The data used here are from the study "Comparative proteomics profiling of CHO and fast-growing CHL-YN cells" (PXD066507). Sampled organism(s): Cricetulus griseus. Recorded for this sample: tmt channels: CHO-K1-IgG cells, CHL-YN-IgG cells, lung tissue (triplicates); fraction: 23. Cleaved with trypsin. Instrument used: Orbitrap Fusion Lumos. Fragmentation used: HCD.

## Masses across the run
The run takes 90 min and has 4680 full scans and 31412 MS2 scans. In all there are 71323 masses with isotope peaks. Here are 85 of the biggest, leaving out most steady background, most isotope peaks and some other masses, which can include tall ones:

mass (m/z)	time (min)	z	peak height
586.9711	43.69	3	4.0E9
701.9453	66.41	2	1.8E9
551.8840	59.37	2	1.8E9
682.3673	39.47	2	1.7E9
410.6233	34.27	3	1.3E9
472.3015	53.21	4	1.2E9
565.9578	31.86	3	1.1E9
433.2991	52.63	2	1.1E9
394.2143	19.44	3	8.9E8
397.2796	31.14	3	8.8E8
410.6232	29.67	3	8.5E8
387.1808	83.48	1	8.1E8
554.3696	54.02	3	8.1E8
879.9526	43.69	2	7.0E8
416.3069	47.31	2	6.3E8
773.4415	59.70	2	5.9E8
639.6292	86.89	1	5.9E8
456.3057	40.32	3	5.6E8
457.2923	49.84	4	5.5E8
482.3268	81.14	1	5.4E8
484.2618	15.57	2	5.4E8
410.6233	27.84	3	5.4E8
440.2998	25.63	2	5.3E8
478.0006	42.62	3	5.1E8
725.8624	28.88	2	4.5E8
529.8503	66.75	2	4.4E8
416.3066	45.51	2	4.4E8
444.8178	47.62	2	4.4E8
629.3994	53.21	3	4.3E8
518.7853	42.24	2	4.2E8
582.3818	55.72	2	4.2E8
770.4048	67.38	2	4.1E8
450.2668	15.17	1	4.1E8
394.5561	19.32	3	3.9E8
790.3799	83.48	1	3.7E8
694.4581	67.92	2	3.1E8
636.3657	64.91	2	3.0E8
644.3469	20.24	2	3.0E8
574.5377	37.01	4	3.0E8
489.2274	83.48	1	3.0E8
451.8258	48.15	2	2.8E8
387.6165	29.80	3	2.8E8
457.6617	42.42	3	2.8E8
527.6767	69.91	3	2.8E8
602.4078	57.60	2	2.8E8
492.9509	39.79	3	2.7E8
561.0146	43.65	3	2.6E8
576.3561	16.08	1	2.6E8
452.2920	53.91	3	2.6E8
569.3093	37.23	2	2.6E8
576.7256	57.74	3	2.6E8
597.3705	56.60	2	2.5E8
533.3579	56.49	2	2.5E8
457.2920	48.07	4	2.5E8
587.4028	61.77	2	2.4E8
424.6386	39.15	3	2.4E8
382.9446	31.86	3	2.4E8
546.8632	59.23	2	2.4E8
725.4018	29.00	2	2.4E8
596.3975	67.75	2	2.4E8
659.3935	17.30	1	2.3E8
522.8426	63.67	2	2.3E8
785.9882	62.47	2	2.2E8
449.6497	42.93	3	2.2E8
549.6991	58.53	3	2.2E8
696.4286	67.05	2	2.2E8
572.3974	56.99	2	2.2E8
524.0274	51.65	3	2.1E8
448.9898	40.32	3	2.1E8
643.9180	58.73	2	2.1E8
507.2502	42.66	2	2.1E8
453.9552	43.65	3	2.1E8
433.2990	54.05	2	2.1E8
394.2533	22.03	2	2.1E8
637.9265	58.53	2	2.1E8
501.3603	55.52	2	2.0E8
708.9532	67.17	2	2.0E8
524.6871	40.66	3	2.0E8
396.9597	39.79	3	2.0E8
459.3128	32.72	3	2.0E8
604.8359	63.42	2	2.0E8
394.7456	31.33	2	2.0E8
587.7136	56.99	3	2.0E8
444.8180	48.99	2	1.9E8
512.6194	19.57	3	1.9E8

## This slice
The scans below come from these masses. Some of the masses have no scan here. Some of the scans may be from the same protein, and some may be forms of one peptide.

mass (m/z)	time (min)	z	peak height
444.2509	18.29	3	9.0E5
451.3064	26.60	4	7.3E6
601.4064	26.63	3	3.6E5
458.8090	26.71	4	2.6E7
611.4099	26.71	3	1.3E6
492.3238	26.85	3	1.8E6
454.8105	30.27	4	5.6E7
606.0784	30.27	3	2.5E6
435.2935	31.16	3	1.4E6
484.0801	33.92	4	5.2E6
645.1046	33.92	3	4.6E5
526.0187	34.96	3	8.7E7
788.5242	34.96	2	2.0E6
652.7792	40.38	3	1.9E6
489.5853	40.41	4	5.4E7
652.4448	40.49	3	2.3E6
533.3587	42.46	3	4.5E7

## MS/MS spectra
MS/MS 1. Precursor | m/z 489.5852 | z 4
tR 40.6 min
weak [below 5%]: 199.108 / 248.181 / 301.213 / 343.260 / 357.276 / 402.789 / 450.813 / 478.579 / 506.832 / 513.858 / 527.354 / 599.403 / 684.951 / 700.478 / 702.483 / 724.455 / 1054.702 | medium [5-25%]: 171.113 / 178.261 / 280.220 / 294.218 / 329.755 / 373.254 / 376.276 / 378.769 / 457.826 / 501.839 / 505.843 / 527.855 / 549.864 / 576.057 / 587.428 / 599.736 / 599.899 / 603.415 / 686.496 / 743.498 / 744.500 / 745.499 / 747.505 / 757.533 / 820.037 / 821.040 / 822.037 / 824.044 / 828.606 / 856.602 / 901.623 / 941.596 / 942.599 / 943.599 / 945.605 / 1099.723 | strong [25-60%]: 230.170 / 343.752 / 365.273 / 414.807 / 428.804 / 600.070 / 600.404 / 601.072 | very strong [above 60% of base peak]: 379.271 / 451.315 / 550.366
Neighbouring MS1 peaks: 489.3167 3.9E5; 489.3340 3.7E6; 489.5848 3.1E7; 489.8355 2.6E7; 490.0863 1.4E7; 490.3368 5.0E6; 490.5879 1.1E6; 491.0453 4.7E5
What each peak is:
y1 +K(tmt) 376.276
y3++ +AK(tmt) 402.789
y4 +P 901.623
y4++ 451.315
y4+++ 301.213
y5++ +T 501.839
y6 +P 1099.723
y6++ 550.366
y7++ +V 599.899
y9++ +VA 684.951
b1 +(tmt)-K(tmt) 587.428
b1++ 294.218
b2 +V 686.496
b2++ 343.752
b3 +A 757.533
b3++ 379.271
b4 +V 856.602
b4++ 428.804
b6 +PT 1054.702
b6++ 527.855
b9+++ +PAK(tmt) 527.354
a4 828.606
internal VA 171.113
internal PT 199.108
internal PTPAK(tmt) 724.455
whole tag 230.170
Assignment: (tmt)-K(tmt)VAVPTPAK(tmt)K(tmt)
Assignment confidence: 0.99

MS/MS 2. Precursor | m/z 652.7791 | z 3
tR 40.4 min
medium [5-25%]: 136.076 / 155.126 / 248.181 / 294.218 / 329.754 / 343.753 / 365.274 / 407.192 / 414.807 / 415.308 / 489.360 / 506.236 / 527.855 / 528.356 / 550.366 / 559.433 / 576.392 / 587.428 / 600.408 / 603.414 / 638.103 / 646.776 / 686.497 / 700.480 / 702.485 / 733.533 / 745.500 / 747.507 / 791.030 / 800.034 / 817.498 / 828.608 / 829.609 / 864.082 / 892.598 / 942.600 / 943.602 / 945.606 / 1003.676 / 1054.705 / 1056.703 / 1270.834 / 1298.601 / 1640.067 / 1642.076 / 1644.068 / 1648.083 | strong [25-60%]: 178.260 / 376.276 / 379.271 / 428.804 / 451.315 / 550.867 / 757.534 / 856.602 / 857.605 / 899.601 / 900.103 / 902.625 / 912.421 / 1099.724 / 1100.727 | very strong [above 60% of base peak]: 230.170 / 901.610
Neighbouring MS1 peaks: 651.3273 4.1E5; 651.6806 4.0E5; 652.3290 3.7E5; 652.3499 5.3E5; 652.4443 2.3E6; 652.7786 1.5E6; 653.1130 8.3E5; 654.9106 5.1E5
What each peak is:
y1 +K(tmt) 376.276
y2 +K(tmt) 733.533
y4++ +PA 451.315
y6 +PT 1099.724
y6++ 550.366
b1 +(tmt)-K(tmt) 587.428
b1++ 294.218
b2 +V 686.497
b2++ 343.753
b3 +A 757.534
b3++ 379.271
b4 +V 856.602
b4++ 428.804
b6 +PT 1054.705
b6++ 527.855
a1 559.433
a4 828.608
parent-NH3+++ 646.776
whole tag 230.170
b6++ isotope 528.356
y6++ isotope 550.867
a4 isotope 829.609
b4 isotope 857.605
y6 isotope 1100.727
Assignment: (tmt)-K(tmt)VAVPTPAK(tmt)K(tmt) selected as M+1
Assignment confidence: 0.99

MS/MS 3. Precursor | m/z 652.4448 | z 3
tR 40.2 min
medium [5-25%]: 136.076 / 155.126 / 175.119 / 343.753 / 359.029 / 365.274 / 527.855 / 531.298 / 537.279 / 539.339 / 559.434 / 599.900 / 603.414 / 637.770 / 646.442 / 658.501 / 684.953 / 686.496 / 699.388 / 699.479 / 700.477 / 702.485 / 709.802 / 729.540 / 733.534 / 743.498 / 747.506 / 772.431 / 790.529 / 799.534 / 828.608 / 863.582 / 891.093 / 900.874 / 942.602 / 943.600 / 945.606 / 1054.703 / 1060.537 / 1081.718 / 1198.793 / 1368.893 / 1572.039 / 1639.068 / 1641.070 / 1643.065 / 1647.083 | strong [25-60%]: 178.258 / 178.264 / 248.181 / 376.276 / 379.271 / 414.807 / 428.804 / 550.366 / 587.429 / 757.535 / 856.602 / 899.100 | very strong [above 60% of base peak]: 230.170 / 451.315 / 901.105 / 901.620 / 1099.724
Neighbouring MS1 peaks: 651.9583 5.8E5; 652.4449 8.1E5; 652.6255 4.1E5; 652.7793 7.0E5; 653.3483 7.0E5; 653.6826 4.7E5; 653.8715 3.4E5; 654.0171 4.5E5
Same neutral mass as scan 1, at another charge and at about the same time. Recurring here: scan 1's b6++, y1, y4, y4++, y6, y6++, y7++ and y9++.
What each peak is:
y1 +K(tmt) 376.276
y2 +K(tmt) 733.534
y4 +PA 901.620
y4++ 451.315
y6 +PT 1099.724
y6++ 550.366
y7 +V 1198.793
y7++ 599.900
y9 +VA 1368.893
y9++ 684.953
b1 +(tmt)-K(tmt) 587.429
b2 +V 686.496
b2++ 343.753
b3 +A 757.535
b3++ 379.271
b4 +V 856.602
b4++ 428.804
b6 +PT 1054.703
b6++ 527.855
b9++ +PAK(tmt) 790.529
y6-H2O 1081.718
a1 559.434
a2 658.501
a3 729.540
a4 828.608
parent-H2O+++ 646.442
whole tag 230.170
Assignment: (tmt)-K(tmt)VAVPTPAK(tmt)K(tmt)
Assignment confidence: 0.99

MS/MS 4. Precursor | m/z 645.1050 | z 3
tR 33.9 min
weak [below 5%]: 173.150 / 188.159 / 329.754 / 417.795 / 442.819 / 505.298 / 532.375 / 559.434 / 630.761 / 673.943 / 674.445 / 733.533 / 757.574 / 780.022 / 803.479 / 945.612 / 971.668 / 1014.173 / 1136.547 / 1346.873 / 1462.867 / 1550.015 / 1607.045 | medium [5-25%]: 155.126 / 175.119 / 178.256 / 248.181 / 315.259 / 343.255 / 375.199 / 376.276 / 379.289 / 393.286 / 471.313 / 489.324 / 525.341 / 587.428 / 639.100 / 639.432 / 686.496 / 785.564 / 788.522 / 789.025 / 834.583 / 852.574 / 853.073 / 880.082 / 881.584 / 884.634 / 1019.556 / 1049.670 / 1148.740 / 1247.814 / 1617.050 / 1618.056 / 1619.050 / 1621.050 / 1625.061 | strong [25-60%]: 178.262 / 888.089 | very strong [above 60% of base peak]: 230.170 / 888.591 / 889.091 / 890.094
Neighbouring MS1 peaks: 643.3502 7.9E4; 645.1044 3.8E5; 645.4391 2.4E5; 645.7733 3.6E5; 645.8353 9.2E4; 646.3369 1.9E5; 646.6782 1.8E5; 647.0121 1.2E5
What each peak is:
y1 +K(tmt) 376.276
y2 +K(tmt) 733.533
y3 +T 834.583
y3++ 417.795
y5 +SQ 1049.670
y5++ 525.341
y6 +V 1148.740
y7 +V 1247.814
y8 +V 1346.873
y8++ 673.943
b1 +(tmt)-K(tmt) 587.428
b2 +V 686.496
b3 +V 785.564
b3++ 393.286
b4 +V 884.634
b4++ 442.819
b5 +S 971.668
y4-NH3 945.612
a1 559.434
a3 757.574
parent-H2O+++ 639.100
parent-NH3+++ 639.432
whole tag 230.170
y8++ isotope 674.445
Assignment: (tmt)-K(tmt)VVVSQTK(tmt)K(tmt)
Assignment confidence: 0.99

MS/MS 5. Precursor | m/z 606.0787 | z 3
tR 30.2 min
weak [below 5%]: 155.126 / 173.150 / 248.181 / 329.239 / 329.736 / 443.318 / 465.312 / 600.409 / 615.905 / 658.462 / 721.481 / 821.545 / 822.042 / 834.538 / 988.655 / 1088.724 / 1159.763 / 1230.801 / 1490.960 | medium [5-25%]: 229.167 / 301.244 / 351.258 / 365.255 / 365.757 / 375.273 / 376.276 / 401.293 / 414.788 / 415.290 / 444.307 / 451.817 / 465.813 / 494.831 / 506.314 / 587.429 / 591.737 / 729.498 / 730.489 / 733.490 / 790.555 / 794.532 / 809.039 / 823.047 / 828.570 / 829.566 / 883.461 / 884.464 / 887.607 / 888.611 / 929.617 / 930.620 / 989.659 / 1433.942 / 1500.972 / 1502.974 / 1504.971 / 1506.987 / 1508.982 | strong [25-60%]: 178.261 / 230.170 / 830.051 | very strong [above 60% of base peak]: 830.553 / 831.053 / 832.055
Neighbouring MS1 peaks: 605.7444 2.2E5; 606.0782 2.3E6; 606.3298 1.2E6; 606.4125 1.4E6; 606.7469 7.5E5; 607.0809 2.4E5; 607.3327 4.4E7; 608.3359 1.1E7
What each peak is:
y1 +K(tmt) 376.276
y3 +GK(tmt) 790.555
y4 +P 887.607
y4++ 444.307
y5 +T 988.655
y5++ 494.831
b1 +(tmt)-K(tmt) 587.429
b2 +A 658.462
b2++ 329.736
b3 +A 729.498
b3++ 365.255
b4 +V 828.570
b4++ 414.788
b5 +T 929.617
b5++ 465.312
whole tag 230.170
y4 isotope 888.611
b5 isotope 930.620
Assignment: (tmt)-K(tmt)AAVTPGK(tmt)K(tmt)
Assignment confidence: 0.99

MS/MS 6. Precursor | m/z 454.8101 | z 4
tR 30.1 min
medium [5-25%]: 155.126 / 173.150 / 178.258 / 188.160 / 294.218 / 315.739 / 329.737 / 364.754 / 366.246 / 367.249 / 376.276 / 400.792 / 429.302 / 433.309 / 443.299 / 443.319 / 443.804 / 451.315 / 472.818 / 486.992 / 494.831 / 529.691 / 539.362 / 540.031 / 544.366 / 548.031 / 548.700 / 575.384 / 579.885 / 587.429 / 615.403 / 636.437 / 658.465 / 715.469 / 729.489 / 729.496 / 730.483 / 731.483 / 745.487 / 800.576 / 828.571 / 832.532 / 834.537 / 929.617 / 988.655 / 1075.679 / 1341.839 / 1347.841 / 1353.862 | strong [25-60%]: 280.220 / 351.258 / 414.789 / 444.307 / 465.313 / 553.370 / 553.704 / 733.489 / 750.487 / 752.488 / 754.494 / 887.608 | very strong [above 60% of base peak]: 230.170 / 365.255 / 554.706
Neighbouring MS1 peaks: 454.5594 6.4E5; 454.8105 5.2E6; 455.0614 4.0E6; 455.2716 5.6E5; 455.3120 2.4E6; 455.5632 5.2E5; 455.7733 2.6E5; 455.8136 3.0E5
The same neutral mass as scan 5, in a different charge state and at about the same time. Shared peaks include scan 5's b4++, b5, b5++, y1, y4, y4++, y5 and y5++.
What each peak is:
y1 +K(tmt) 376.276
y4 +PGK(tmt) 887.608
y4++ 444.307
y5 +T 988.655
y5++ 494.831
y6++ +V 544.366
y7++ +A 579.885
y8++ +A 615.403
b1 +(tmt)-K(tmt) 587.429
b1++ 294.218
b2 +A 658.465
b2++ 329.737
b3 +A 729.496
b3++ 365.255
b4 +V 828.571
b4++ 414.789
b5 +T 929.617
b5++ 465.313
a4 800.576
whole tag 230.170
Assignment: (tmt)-K(tmt)AAVTPGK(tmt)K(tmt)
Assignment confidence: 0.99

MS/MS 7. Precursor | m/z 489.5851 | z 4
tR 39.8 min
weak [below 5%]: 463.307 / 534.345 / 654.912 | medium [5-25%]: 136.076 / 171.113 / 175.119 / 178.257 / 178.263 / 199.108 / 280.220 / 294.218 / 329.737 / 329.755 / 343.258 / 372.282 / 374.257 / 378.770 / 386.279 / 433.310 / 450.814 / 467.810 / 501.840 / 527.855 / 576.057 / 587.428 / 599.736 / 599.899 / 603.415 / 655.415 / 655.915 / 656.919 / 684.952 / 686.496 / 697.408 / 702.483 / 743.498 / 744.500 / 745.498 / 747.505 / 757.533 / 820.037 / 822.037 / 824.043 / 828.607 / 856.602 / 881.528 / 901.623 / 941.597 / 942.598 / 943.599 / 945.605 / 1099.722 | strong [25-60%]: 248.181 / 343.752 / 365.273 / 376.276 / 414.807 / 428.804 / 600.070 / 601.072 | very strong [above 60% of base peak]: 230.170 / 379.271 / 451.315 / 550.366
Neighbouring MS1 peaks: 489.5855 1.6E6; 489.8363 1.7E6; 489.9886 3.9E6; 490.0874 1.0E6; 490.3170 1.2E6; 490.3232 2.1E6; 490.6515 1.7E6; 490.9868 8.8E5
Same precursor as scan 1. The peaks in common include that scan's y1, y4, y4++, y5++, y6, y6++, y7++ and y9++.
What each peak is:
y1 +K(tmt) 376.276
y4 +PAK(tmt) 901.623
y4++ 451.315
y5++ +T 501.840
y6 +P 1099.722
y6++ 550.366
y7++ +V 599.899
y9++ +VA 684.952
b1 +(tmt)-K(tmt) 587.428
b1++ 294.218
b2 +V 686.496
b2++ 343.752
b3 +A 757.533
b3++ 379.271
b4 +V 856.602
b4++ 428.804
b6++ +PT 527.855
a4 828.607
internal VA 171.113
internal PT 199.108
whole tag 230.170
Assignment: (tmt)-K(tmt)VAVPTPAK(tmt)K(tmt)
Assignment confidence: 0.99

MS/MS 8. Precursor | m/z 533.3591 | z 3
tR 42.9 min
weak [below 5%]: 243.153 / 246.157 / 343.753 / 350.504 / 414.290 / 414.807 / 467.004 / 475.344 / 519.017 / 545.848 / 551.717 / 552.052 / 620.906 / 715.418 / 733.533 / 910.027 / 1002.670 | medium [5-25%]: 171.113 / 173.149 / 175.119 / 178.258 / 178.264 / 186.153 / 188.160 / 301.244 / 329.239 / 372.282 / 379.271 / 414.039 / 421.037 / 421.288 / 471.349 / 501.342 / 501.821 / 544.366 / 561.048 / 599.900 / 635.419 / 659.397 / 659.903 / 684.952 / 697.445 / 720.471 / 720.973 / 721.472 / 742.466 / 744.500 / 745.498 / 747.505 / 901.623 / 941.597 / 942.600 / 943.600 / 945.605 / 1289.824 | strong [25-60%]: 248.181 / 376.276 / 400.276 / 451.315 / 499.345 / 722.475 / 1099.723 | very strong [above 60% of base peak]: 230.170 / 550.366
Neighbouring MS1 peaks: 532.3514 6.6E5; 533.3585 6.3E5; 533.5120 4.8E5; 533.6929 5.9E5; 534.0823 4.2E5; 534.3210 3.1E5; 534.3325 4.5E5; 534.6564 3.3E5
Relative to scan 7, the neutral mass is about 357.26 Da lighter. The peaks in common include that scan's y1, y4, y4++, y6, y6++ and y7++. Shifted by that mass: scan 7's b2 to 329.239 (b1 here), b3 to 400.276 (b2 here), b4 to 499.345 (b3 here).
What each peak is:
y1 +K(tmt) 376.276
y2 +K(tmt) 733.533
y4 +PA 901.623
y4++ 451.315
y5 +T 1002.670
y6 +P 1099.723
y6++ 550.366
y7++ +V 599.900
y8++ +A 635.419
b1 +(tmt)-V 329.239
b2 +A 400.276
b3 +V 499.345
b5 +PT 697.445
a1 301.244
a2 372.282
a3 471.349
internal AV 171.113
whole tag 230.170
Assignment: (tmt)-VAVPTPAK(tmt)K(tmt)
Assignment confidence: 0.99

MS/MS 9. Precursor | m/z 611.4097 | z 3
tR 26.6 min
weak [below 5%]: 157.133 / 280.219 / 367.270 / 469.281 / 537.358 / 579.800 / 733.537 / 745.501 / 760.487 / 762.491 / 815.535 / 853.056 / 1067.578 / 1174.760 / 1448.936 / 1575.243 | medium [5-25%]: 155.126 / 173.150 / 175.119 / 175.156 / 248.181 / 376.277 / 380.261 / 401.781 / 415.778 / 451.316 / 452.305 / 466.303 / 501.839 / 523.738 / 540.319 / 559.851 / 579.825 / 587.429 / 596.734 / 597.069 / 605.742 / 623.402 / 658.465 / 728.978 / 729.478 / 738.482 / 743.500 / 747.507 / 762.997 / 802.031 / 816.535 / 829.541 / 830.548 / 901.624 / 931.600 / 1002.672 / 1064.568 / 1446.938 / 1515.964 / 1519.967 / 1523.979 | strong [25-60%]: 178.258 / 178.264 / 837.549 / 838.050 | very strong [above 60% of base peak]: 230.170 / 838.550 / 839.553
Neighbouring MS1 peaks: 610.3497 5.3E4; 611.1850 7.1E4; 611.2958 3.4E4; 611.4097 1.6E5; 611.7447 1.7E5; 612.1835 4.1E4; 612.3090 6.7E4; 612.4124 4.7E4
What each peak is:
y1 +K(tmt) 376.277
y2 +K(tmt) 733.537
y2++ 367.270
y4 +PA 901.624
y4++ 451.316
y5 +T 1002.672
y5++ 501.839
y6++ +A 537.358
y7 +T 1174.760
y8++ +A 623.402
b1 +(tmt)-K(tmt) 587.429
b2 +A 658.465
b3++ +T 380.261
b4 +A 830.548
b4++ 415.778
b5 +T 931.600
b5++ 466.303
b8++ +PAK(tmt) 728.978
whole tag 230.170
b8++ isotope 729.478
Assignment: (tmt)-K(tmt)ATATPAK(tmt)K(tmt)
Assignment confidence: 0.99

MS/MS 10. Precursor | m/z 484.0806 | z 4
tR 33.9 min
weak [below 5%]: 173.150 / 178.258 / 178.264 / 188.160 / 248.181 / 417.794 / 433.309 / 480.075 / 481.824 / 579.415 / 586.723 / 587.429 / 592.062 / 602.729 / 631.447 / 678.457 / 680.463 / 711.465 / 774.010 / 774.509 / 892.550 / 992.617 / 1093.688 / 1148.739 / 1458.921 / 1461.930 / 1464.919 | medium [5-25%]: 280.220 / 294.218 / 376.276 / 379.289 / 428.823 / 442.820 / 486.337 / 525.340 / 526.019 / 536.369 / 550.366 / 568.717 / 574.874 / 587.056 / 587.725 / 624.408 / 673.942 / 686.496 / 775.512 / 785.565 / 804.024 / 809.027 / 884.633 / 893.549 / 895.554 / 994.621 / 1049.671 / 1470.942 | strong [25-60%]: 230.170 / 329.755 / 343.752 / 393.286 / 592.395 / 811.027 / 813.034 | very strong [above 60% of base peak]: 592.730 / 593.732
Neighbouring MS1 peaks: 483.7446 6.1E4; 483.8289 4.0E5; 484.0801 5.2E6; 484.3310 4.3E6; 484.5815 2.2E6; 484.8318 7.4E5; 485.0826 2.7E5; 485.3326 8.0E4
The same neutral mass as scan 4, at another charge and at about the same time. The peaks in common include that scan's b4, b4++, y1, y3++, y5, y5++, y6 and y8++.
What each peak is:
y1 +K(tmt) 376.276
y3++ +TK(tmt) 417.794
y4++ +Q 481.824
y5 +S 1049.671
y5++ 525.340
y6 +V 1148.739
y6++ 574.874
y7++ +V 624.408
y8++ +V 673.942
b1 +(tmt)-K(tmt) 587.429
b1++ 294.218
b2 +V 686.496
b2++ 343.752
b3 +V 785.565
b3++ 393.286
b4 +V 884.633
b4++ 442.820
b5++ +S 486.337
b6++ +Q 550.366
whole tag 230.170
Assignment: (tmt)-K(tmt)VVVSQTK(tmt)K(tmt)
Assignment confidence: 0.99

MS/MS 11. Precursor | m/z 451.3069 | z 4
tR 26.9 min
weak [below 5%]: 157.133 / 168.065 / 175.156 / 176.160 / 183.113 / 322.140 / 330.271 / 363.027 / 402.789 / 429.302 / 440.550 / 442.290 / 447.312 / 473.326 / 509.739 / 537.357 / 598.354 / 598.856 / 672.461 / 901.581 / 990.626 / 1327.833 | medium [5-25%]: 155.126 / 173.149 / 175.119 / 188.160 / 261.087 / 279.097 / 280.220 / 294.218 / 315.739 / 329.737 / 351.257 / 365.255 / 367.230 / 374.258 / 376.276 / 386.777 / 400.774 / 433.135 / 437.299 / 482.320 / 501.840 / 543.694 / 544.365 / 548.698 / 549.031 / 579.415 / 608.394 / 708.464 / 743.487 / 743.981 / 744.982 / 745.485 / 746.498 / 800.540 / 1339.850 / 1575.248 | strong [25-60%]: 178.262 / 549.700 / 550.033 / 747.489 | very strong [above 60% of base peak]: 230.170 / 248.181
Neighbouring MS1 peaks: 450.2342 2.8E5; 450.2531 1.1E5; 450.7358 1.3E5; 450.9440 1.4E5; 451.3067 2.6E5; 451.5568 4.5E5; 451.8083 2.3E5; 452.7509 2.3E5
What each peak is:
y1 +K(tmt) 376.276
y3++ +AK(tmt) 402.789
y5++ +TP 501.840
y6++ +A 537.357
y8++ +AA 608.394
b1++ +(tmt)-K(tmt) 294.218
b2++ +A 329.737
b3++ +A 365.255
b4 +A 800.540
b4++ 400.774
b5 +T 901.581
b5-H2O++ 442.290
whole tag 230.170
Assignment: (tmt)-K(tmt)AAATPAK(tmt)K(tmt)
Assignment confidence: 0.85
Close rivals: another sequence or form (prob. 0.15)

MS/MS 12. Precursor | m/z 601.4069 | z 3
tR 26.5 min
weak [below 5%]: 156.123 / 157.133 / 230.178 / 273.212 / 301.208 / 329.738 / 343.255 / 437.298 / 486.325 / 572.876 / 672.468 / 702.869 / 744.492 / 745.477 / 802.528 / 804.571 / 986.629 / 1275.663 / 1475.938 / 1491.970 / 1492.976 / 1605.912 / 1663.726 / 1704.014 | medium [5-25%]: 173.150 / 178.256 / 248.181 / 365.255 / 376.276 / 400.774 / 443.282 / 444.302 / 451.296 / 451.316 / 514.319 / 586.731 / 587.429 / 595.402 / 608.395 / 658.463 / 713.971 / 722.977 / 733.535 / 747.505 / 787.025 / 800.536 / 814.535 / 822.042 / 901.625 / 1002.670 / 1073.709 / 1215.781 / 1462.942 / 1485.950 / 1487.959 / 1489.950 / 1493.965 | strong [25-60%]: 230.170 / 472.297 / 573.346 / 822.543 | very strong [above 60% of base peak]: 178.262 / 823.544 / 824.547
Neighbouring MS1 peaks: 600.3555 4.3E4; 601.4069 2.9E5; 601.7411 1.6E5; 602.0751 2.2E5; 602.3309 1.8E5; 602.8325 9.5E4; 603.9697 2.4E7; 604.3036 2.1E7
Same neutral mass as scan 11, at another charge and at about the same time. The peaks in common include scan 11's b2++, b3++, b4, b4++, y1 and y8++.
What each peak is:
y1 +K(tmt) 376.276
y2 +K(tmt) 733.535
y3 +A 804.571
y4 +P 901.625
y4++ 451.316
y5 +T 1002.670
y6 +A 1073.709
y7++ +A 572.876
y8 +A 1215.781
y8++ 608.395
b1 +(tmt)-K(tmt) 587.429
b2 +A 658.463
b2++ 329.738
b3++ +A 365.255
b4 +A 800.536
b4++ 400.774
b5++ +T 451.296
b8++ +PAK(tmt) 713.971
parent-H2O+++ 595.402
whole tag 230.170
Assignment: (tmt)-K(tmt)AAATPAK(tmt)K(tmt)
Assignment confidence: 0.99

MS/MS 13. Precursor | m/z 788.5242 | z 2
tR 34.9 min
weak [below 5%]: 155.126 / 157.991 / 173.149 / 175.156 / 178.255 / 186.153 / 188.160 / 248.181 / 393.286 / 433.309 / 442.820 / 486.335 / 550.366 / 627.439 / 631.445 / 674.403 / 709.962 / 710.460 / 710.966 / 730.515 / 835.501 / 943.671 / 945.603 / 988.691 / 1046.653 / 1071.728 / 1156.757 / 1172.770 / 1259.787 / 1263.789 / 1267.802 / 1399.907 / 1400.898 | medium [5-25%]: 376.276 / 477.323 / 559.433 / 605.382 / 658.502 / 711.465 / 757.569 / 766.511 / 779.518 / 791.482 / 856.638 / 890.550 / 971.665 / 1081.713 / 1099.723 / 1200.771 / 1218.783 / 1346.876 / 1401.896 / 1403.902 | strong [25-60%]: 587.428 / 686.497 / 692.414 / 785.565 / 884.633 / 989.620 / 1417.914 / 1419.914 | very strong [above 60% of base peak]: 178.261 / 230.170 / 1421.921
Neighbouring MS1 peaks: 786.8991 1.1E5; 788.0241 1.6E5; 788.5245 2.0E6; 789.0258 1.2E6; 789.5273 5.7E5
Compared with scan 4, this peptide measures about 357.26 Da lighter. Recurring here: that scan's b1, b2, b3, b4, b4++, b5 and y1. Moved by the same mass: that scan's y3 to 477.323 (y2 here), y5 to 692.414 (y4 here), y6 to 791.482 (y5 here), y7 to 890.550 (y6 here), y8 to 989.620 (y7 here).
What each peak is:
y1 +K(tmt) 376.276
y2 +T 477.323
y3 +Q 605.382
y4 +S 692.414
y5 +V 791.482
y6 +V 890.550
y7 +V 989.620
b1 +(tmt)-K(tmt) 587.428
b2 +V 686.497
b3 +V 785.565
b4 +V 884.633
b4++ 442.820
b5 +S 971.665
b5++ 486.335
b6 +Q 1099.723
b6++ 550.366
b7 +T 1200.771
y4-H2O 674.403
b6-H2O 1081.713
a1 559.433
a2 658.502
a3 757.569
a4 856.638
a5 943.671
a6 1071.728
a7 1172.770
parent-H2O++ 779.518
whole tag 230.170
Assignment: (tmt)-K(tmt)VVVSQTK(tmt)
Assignment confidence: 0.99

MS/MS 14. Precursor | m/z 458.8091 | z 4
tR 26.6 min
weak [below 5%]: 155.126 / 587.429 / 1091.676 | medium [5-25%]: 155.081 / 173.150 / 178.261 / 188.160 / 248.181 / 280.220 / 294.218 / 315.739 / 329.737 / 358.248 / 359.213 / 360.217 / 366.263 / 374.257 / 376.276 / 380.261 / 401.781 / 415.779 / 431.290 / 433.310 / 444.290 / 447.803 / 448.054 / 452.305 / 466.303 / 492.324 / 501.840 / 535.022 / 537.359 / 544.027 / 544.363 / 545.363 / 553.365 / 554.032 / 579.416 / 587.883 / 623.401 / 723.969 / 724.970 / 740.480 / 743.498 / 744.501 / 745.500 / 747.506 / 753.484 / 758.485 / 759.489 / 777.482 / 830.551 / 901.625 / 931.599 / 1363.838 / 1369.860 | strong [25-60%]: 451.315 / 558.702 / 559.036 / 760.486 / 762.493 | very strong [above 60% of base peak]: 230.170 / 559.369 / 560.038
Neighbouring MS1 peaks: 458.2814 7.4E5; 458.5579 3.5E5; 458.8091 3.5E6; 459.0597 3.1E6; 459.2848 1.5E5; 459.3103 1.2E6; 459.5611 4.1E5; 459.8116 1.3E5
The same neutral mass as scan 9, in a different charge state and at about the same time. Shared peaks include scan 9's b5, b5++, y1, y4, y4++, y5++, y6++ and y8++.
What each peak is:
y1 +K(tmt) 376.276
y4 +PAK(tmt) 901.625
y4++ 451.315
y5++ +T 501.840
y6++ +A 537.359
y7++ +T 587.883
y8++ +A 623.401
b1 +(tmt)-K(tmt) 587.429
b1++ 294.218
b2++ +A 329.737
b3++ +T 380.261
b4 +A 830.551
b4++ 415.779
b5 +T 931.599
b5++ 466.303
whole tag 230.170
Assignment: (tmt)-K(tmt)ATATPAK(tmt)K(tmt)
Assignment confidence: 0.99

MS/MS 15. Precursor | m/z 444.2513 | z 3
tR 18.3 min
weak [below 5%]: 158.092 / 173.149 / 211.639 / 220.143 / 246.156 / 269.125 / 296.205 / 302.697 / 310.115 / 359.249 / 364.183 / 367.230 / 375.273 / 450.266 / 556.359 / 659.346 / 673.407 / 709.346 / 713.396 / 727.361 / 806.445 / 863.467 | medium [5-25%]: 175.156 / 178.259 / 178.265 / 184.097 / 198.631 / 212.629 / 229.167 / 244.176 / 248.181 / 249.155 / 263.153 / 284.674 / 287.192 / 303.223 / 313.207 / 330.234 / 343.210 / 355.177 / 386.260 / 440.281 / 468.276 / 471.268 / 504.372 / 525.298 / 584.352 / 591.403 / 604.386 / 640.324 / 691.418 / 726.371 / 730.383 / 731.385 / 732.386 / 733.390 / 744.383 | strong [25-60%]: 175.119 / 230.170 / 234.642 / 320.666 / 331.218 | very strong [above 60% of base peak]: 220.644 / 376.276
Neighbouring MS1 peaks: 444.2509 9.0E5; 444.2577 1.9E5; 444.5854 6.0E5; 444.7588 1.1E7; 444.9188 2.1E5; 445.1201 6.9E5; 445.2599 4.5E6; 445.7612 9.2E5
What each peak is:
y1 +K(tmt) 376.276
y2 +K(succ) 604.386
y2++ 302.697
y3 +S 691.418
y4 +D 806.445
y5 +G 863.467
b1 +(tmt)-T 331.218
b2 +H 468.276
b2++ 234.642
b3 +G 525.298
b3++ 263.153
b4 +D 640.324
b4++ 320.666
b5 +S 727.361
b5++ 364.183
y1-NH3 359.249
y3-H2O 673.407
b2-H2O 450.266
b5-H2O 709.346
b5-H2O++ 355.177
a1 303.223
a2 440.281
internal HGD 310.115
whole tag 230.170
Assignment: (tmt)-THGDSK(succ)K(tmt)
Assignment confidence: 0.90

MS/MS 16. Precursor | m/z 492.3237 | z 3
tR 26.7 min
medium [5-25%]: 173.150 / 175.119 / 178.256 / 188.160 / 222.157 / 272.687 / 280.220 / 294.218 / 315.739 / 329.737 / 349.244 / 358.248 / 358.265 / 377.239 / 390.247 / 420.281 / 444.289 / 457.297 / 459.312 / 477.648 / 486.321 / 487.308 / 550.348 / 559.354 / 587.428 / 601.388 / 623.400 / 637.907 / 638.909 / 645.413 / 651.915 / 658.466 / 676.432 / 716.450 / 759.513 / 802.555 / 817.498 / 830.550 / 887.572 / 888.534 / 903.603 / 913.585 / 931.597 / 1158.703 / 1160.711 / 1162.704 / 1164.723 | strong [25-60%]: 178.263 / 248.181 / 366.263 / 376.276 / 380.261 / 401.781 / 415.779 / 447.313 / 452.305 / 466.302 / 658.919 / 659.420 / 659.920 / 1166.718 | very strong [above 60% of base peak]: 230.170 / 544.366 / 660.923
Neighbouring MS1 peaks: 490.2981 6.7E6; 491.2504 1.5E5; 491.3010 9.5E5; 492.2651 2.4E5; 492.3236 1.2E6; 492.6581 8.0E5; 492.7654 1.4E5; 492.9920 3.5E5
Relative to scan 9, this peptide measures about 357.26 Da lighter. The peaks in common include scan 9's b1, b2, b3++, b4, b4++, b5, b5++ and y1. Shifted by that mass, divided by the ion's charge: that scan's b8++ to 550.348 (b7++ here), y4 to 544.366 (y3 here), y4++ to 272.687 (y3++ here), y5 to 645.413 (y4 here), y7 to 817.498 (y6 here).
What each peak is:
y1 +K(tmt) 376.276
y2 +A 447.313
y3 +P 544.366
y3++ 272.687
y4 +T 645.413
y5 +A 716.450
y6 +T 817.498
y7 +A 888.534
b1 +(tmt)-K(tmt) 587.428
b1++ 294.218
b2 +A 658.466
b2++ 329.737
b3 +T 759.513
b3++ 380.261
b4 +A 830.550
b4++ 415.779
b5 +T 931.597
b5++ 466.302
b7++ +PA 550.348
y1-H2O 358.265
b5-H2O 913.585
b5-H2O++ 457.297
a4 802.555
a5 903.603
parent-H2O+++ 486.321
whole tag 230.170
Assignment: (tmt)-K(tmt)ATATPAK(tmt)
Assignment confidence: 0.99

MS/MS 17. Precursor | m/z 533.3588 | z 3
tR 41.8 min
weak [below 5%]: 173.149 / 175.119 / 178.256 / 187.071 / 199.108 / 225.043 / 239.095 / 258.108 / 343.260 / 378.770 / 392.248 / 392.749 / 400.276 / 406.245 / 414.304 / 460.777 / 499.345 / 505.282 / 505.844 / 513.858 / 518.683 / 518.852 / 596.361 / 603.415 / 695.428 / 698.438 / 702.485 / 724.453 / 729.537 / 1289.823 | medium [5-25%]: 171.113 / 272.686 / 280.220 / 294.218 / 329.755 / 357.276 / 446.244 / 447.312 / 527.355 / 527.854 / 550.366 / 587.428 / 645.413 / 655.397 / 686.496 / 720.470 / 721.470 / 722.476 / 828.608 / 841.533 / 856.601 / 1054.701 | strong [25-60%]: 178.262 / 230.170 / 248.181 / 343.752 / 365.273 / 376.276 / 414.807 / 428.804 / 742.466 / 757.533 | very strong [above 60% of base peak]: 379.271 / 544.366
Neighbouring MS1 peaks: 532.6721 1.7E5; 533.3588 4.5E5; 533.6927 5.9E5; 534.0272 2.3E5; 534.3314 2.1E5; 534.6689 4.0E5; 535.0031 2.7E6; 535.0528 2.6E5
Relative to scan 7, the neutral mass is about 357.26 Da lighter. Recurring here: scan 7's b2, b2++, b3, b3++, b4, b4++, b6++ and y1. Moved by the same mass, divided by the ion's charge: scan 7's y4 to 544.366 (y3 here), y4++ to 272.686 (y3++ here), y6 to 742.466 (y5 here).
What each peak is:
y1 +K(tmt) 376.276
y2 +A 447.312
y3 +P 544.366
y3++ 272.686
y4 +T 645.413
y5 +P 742.466
y6 +V 841.533
b1 +(tmt)-K(tmt) 587.428
b1++ 294.218
b2 +V 686.496
b2++ 343.752
b3 +A 757.533
b3++ 379.271
b4 +V 856.601
b4++ 428.804
b6 +PT 1054.701
b6++ 527.854
y5-H2O 724.453
b6-H2O++ 518.852
a3 729.537
a4 828.608
parent-H2O+++ 527.355
internal VA 171.113
internal PT 199.108
whole tag 230.170
Assignment: (tmt)-K(tmt)VAVPTPAK(tmt)
Assignment confidence: 0.99

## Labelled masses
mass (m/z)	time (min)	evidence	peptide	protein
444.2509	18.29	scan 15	(tmt)-THGDSK(succ)K(tmt)	Ncl
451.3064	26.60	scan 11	(tmt)-K(tmt)AAATPAK(tmt)K(tmt)	Ncl
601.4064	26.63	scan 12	(tmt)-K(tmt)AAATPAK(tmt)K(tmt)	Ncl
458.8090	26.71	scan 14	(tmt)-K(tmt)ATATPAK(tmt)K(tmt)	Ncl
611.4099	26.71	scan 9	(tmt)-K(tmt)ATATPAK(tmt)K(tmt)	Ncl
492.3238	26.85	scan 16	(tmt)-K(tmt)ATATPAK(tmt)	Ncl
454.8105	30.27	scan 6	(tmt)-K(tmt)AAVTPGK(tmt)K(tmt)	Ncl
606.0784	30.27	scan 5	(tmt)-K(tmt)AAVTPGK(tmt)K(tmt)	Ncl
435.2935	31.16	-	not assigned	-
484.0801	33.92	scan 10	(tmt)-K(tmt)VVVSQTK(tmt)K(tmt)	Ncl
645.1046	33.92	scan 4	(tmt)-K(tmt)VVVSQTK(tmt)K(tmt)	Ncl
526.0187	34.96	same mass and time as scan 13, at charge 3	(tmt)-K(tmt)VVVSQTK(tmt)	Ncl
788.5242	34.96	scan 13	(tmt)-K(tmt)VVVSQTK(tmt)	Ncl
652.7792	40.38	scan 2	(tmt)-K(tmt)VAVPTPAK(tmt)K(tmt) selected as M+1	Ncl
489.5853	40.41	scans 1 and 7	(tmt)-K(tmt)VAVPTPAK(tmt)K(tmt)	Ncl
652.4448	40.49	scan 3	(tmt)-K(tmt)VAVPTPAK(tmt)K(tmt)	Ncl
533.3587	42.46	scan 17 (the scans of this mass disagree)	(tmt)-K(tmt)VAVPTPAK(tmt)	Ncl

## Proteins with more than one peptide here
- Scans 1, 2, 3, 4, 5, 6, 7, 8, 9, 10, 11, 12, 13, 14, 15, 16 and 17: 10 peptides of Nucleolin (Ncl, A0A8C2QPD9). These scans cover residues 10-16 and 55-96 of its 715 residues.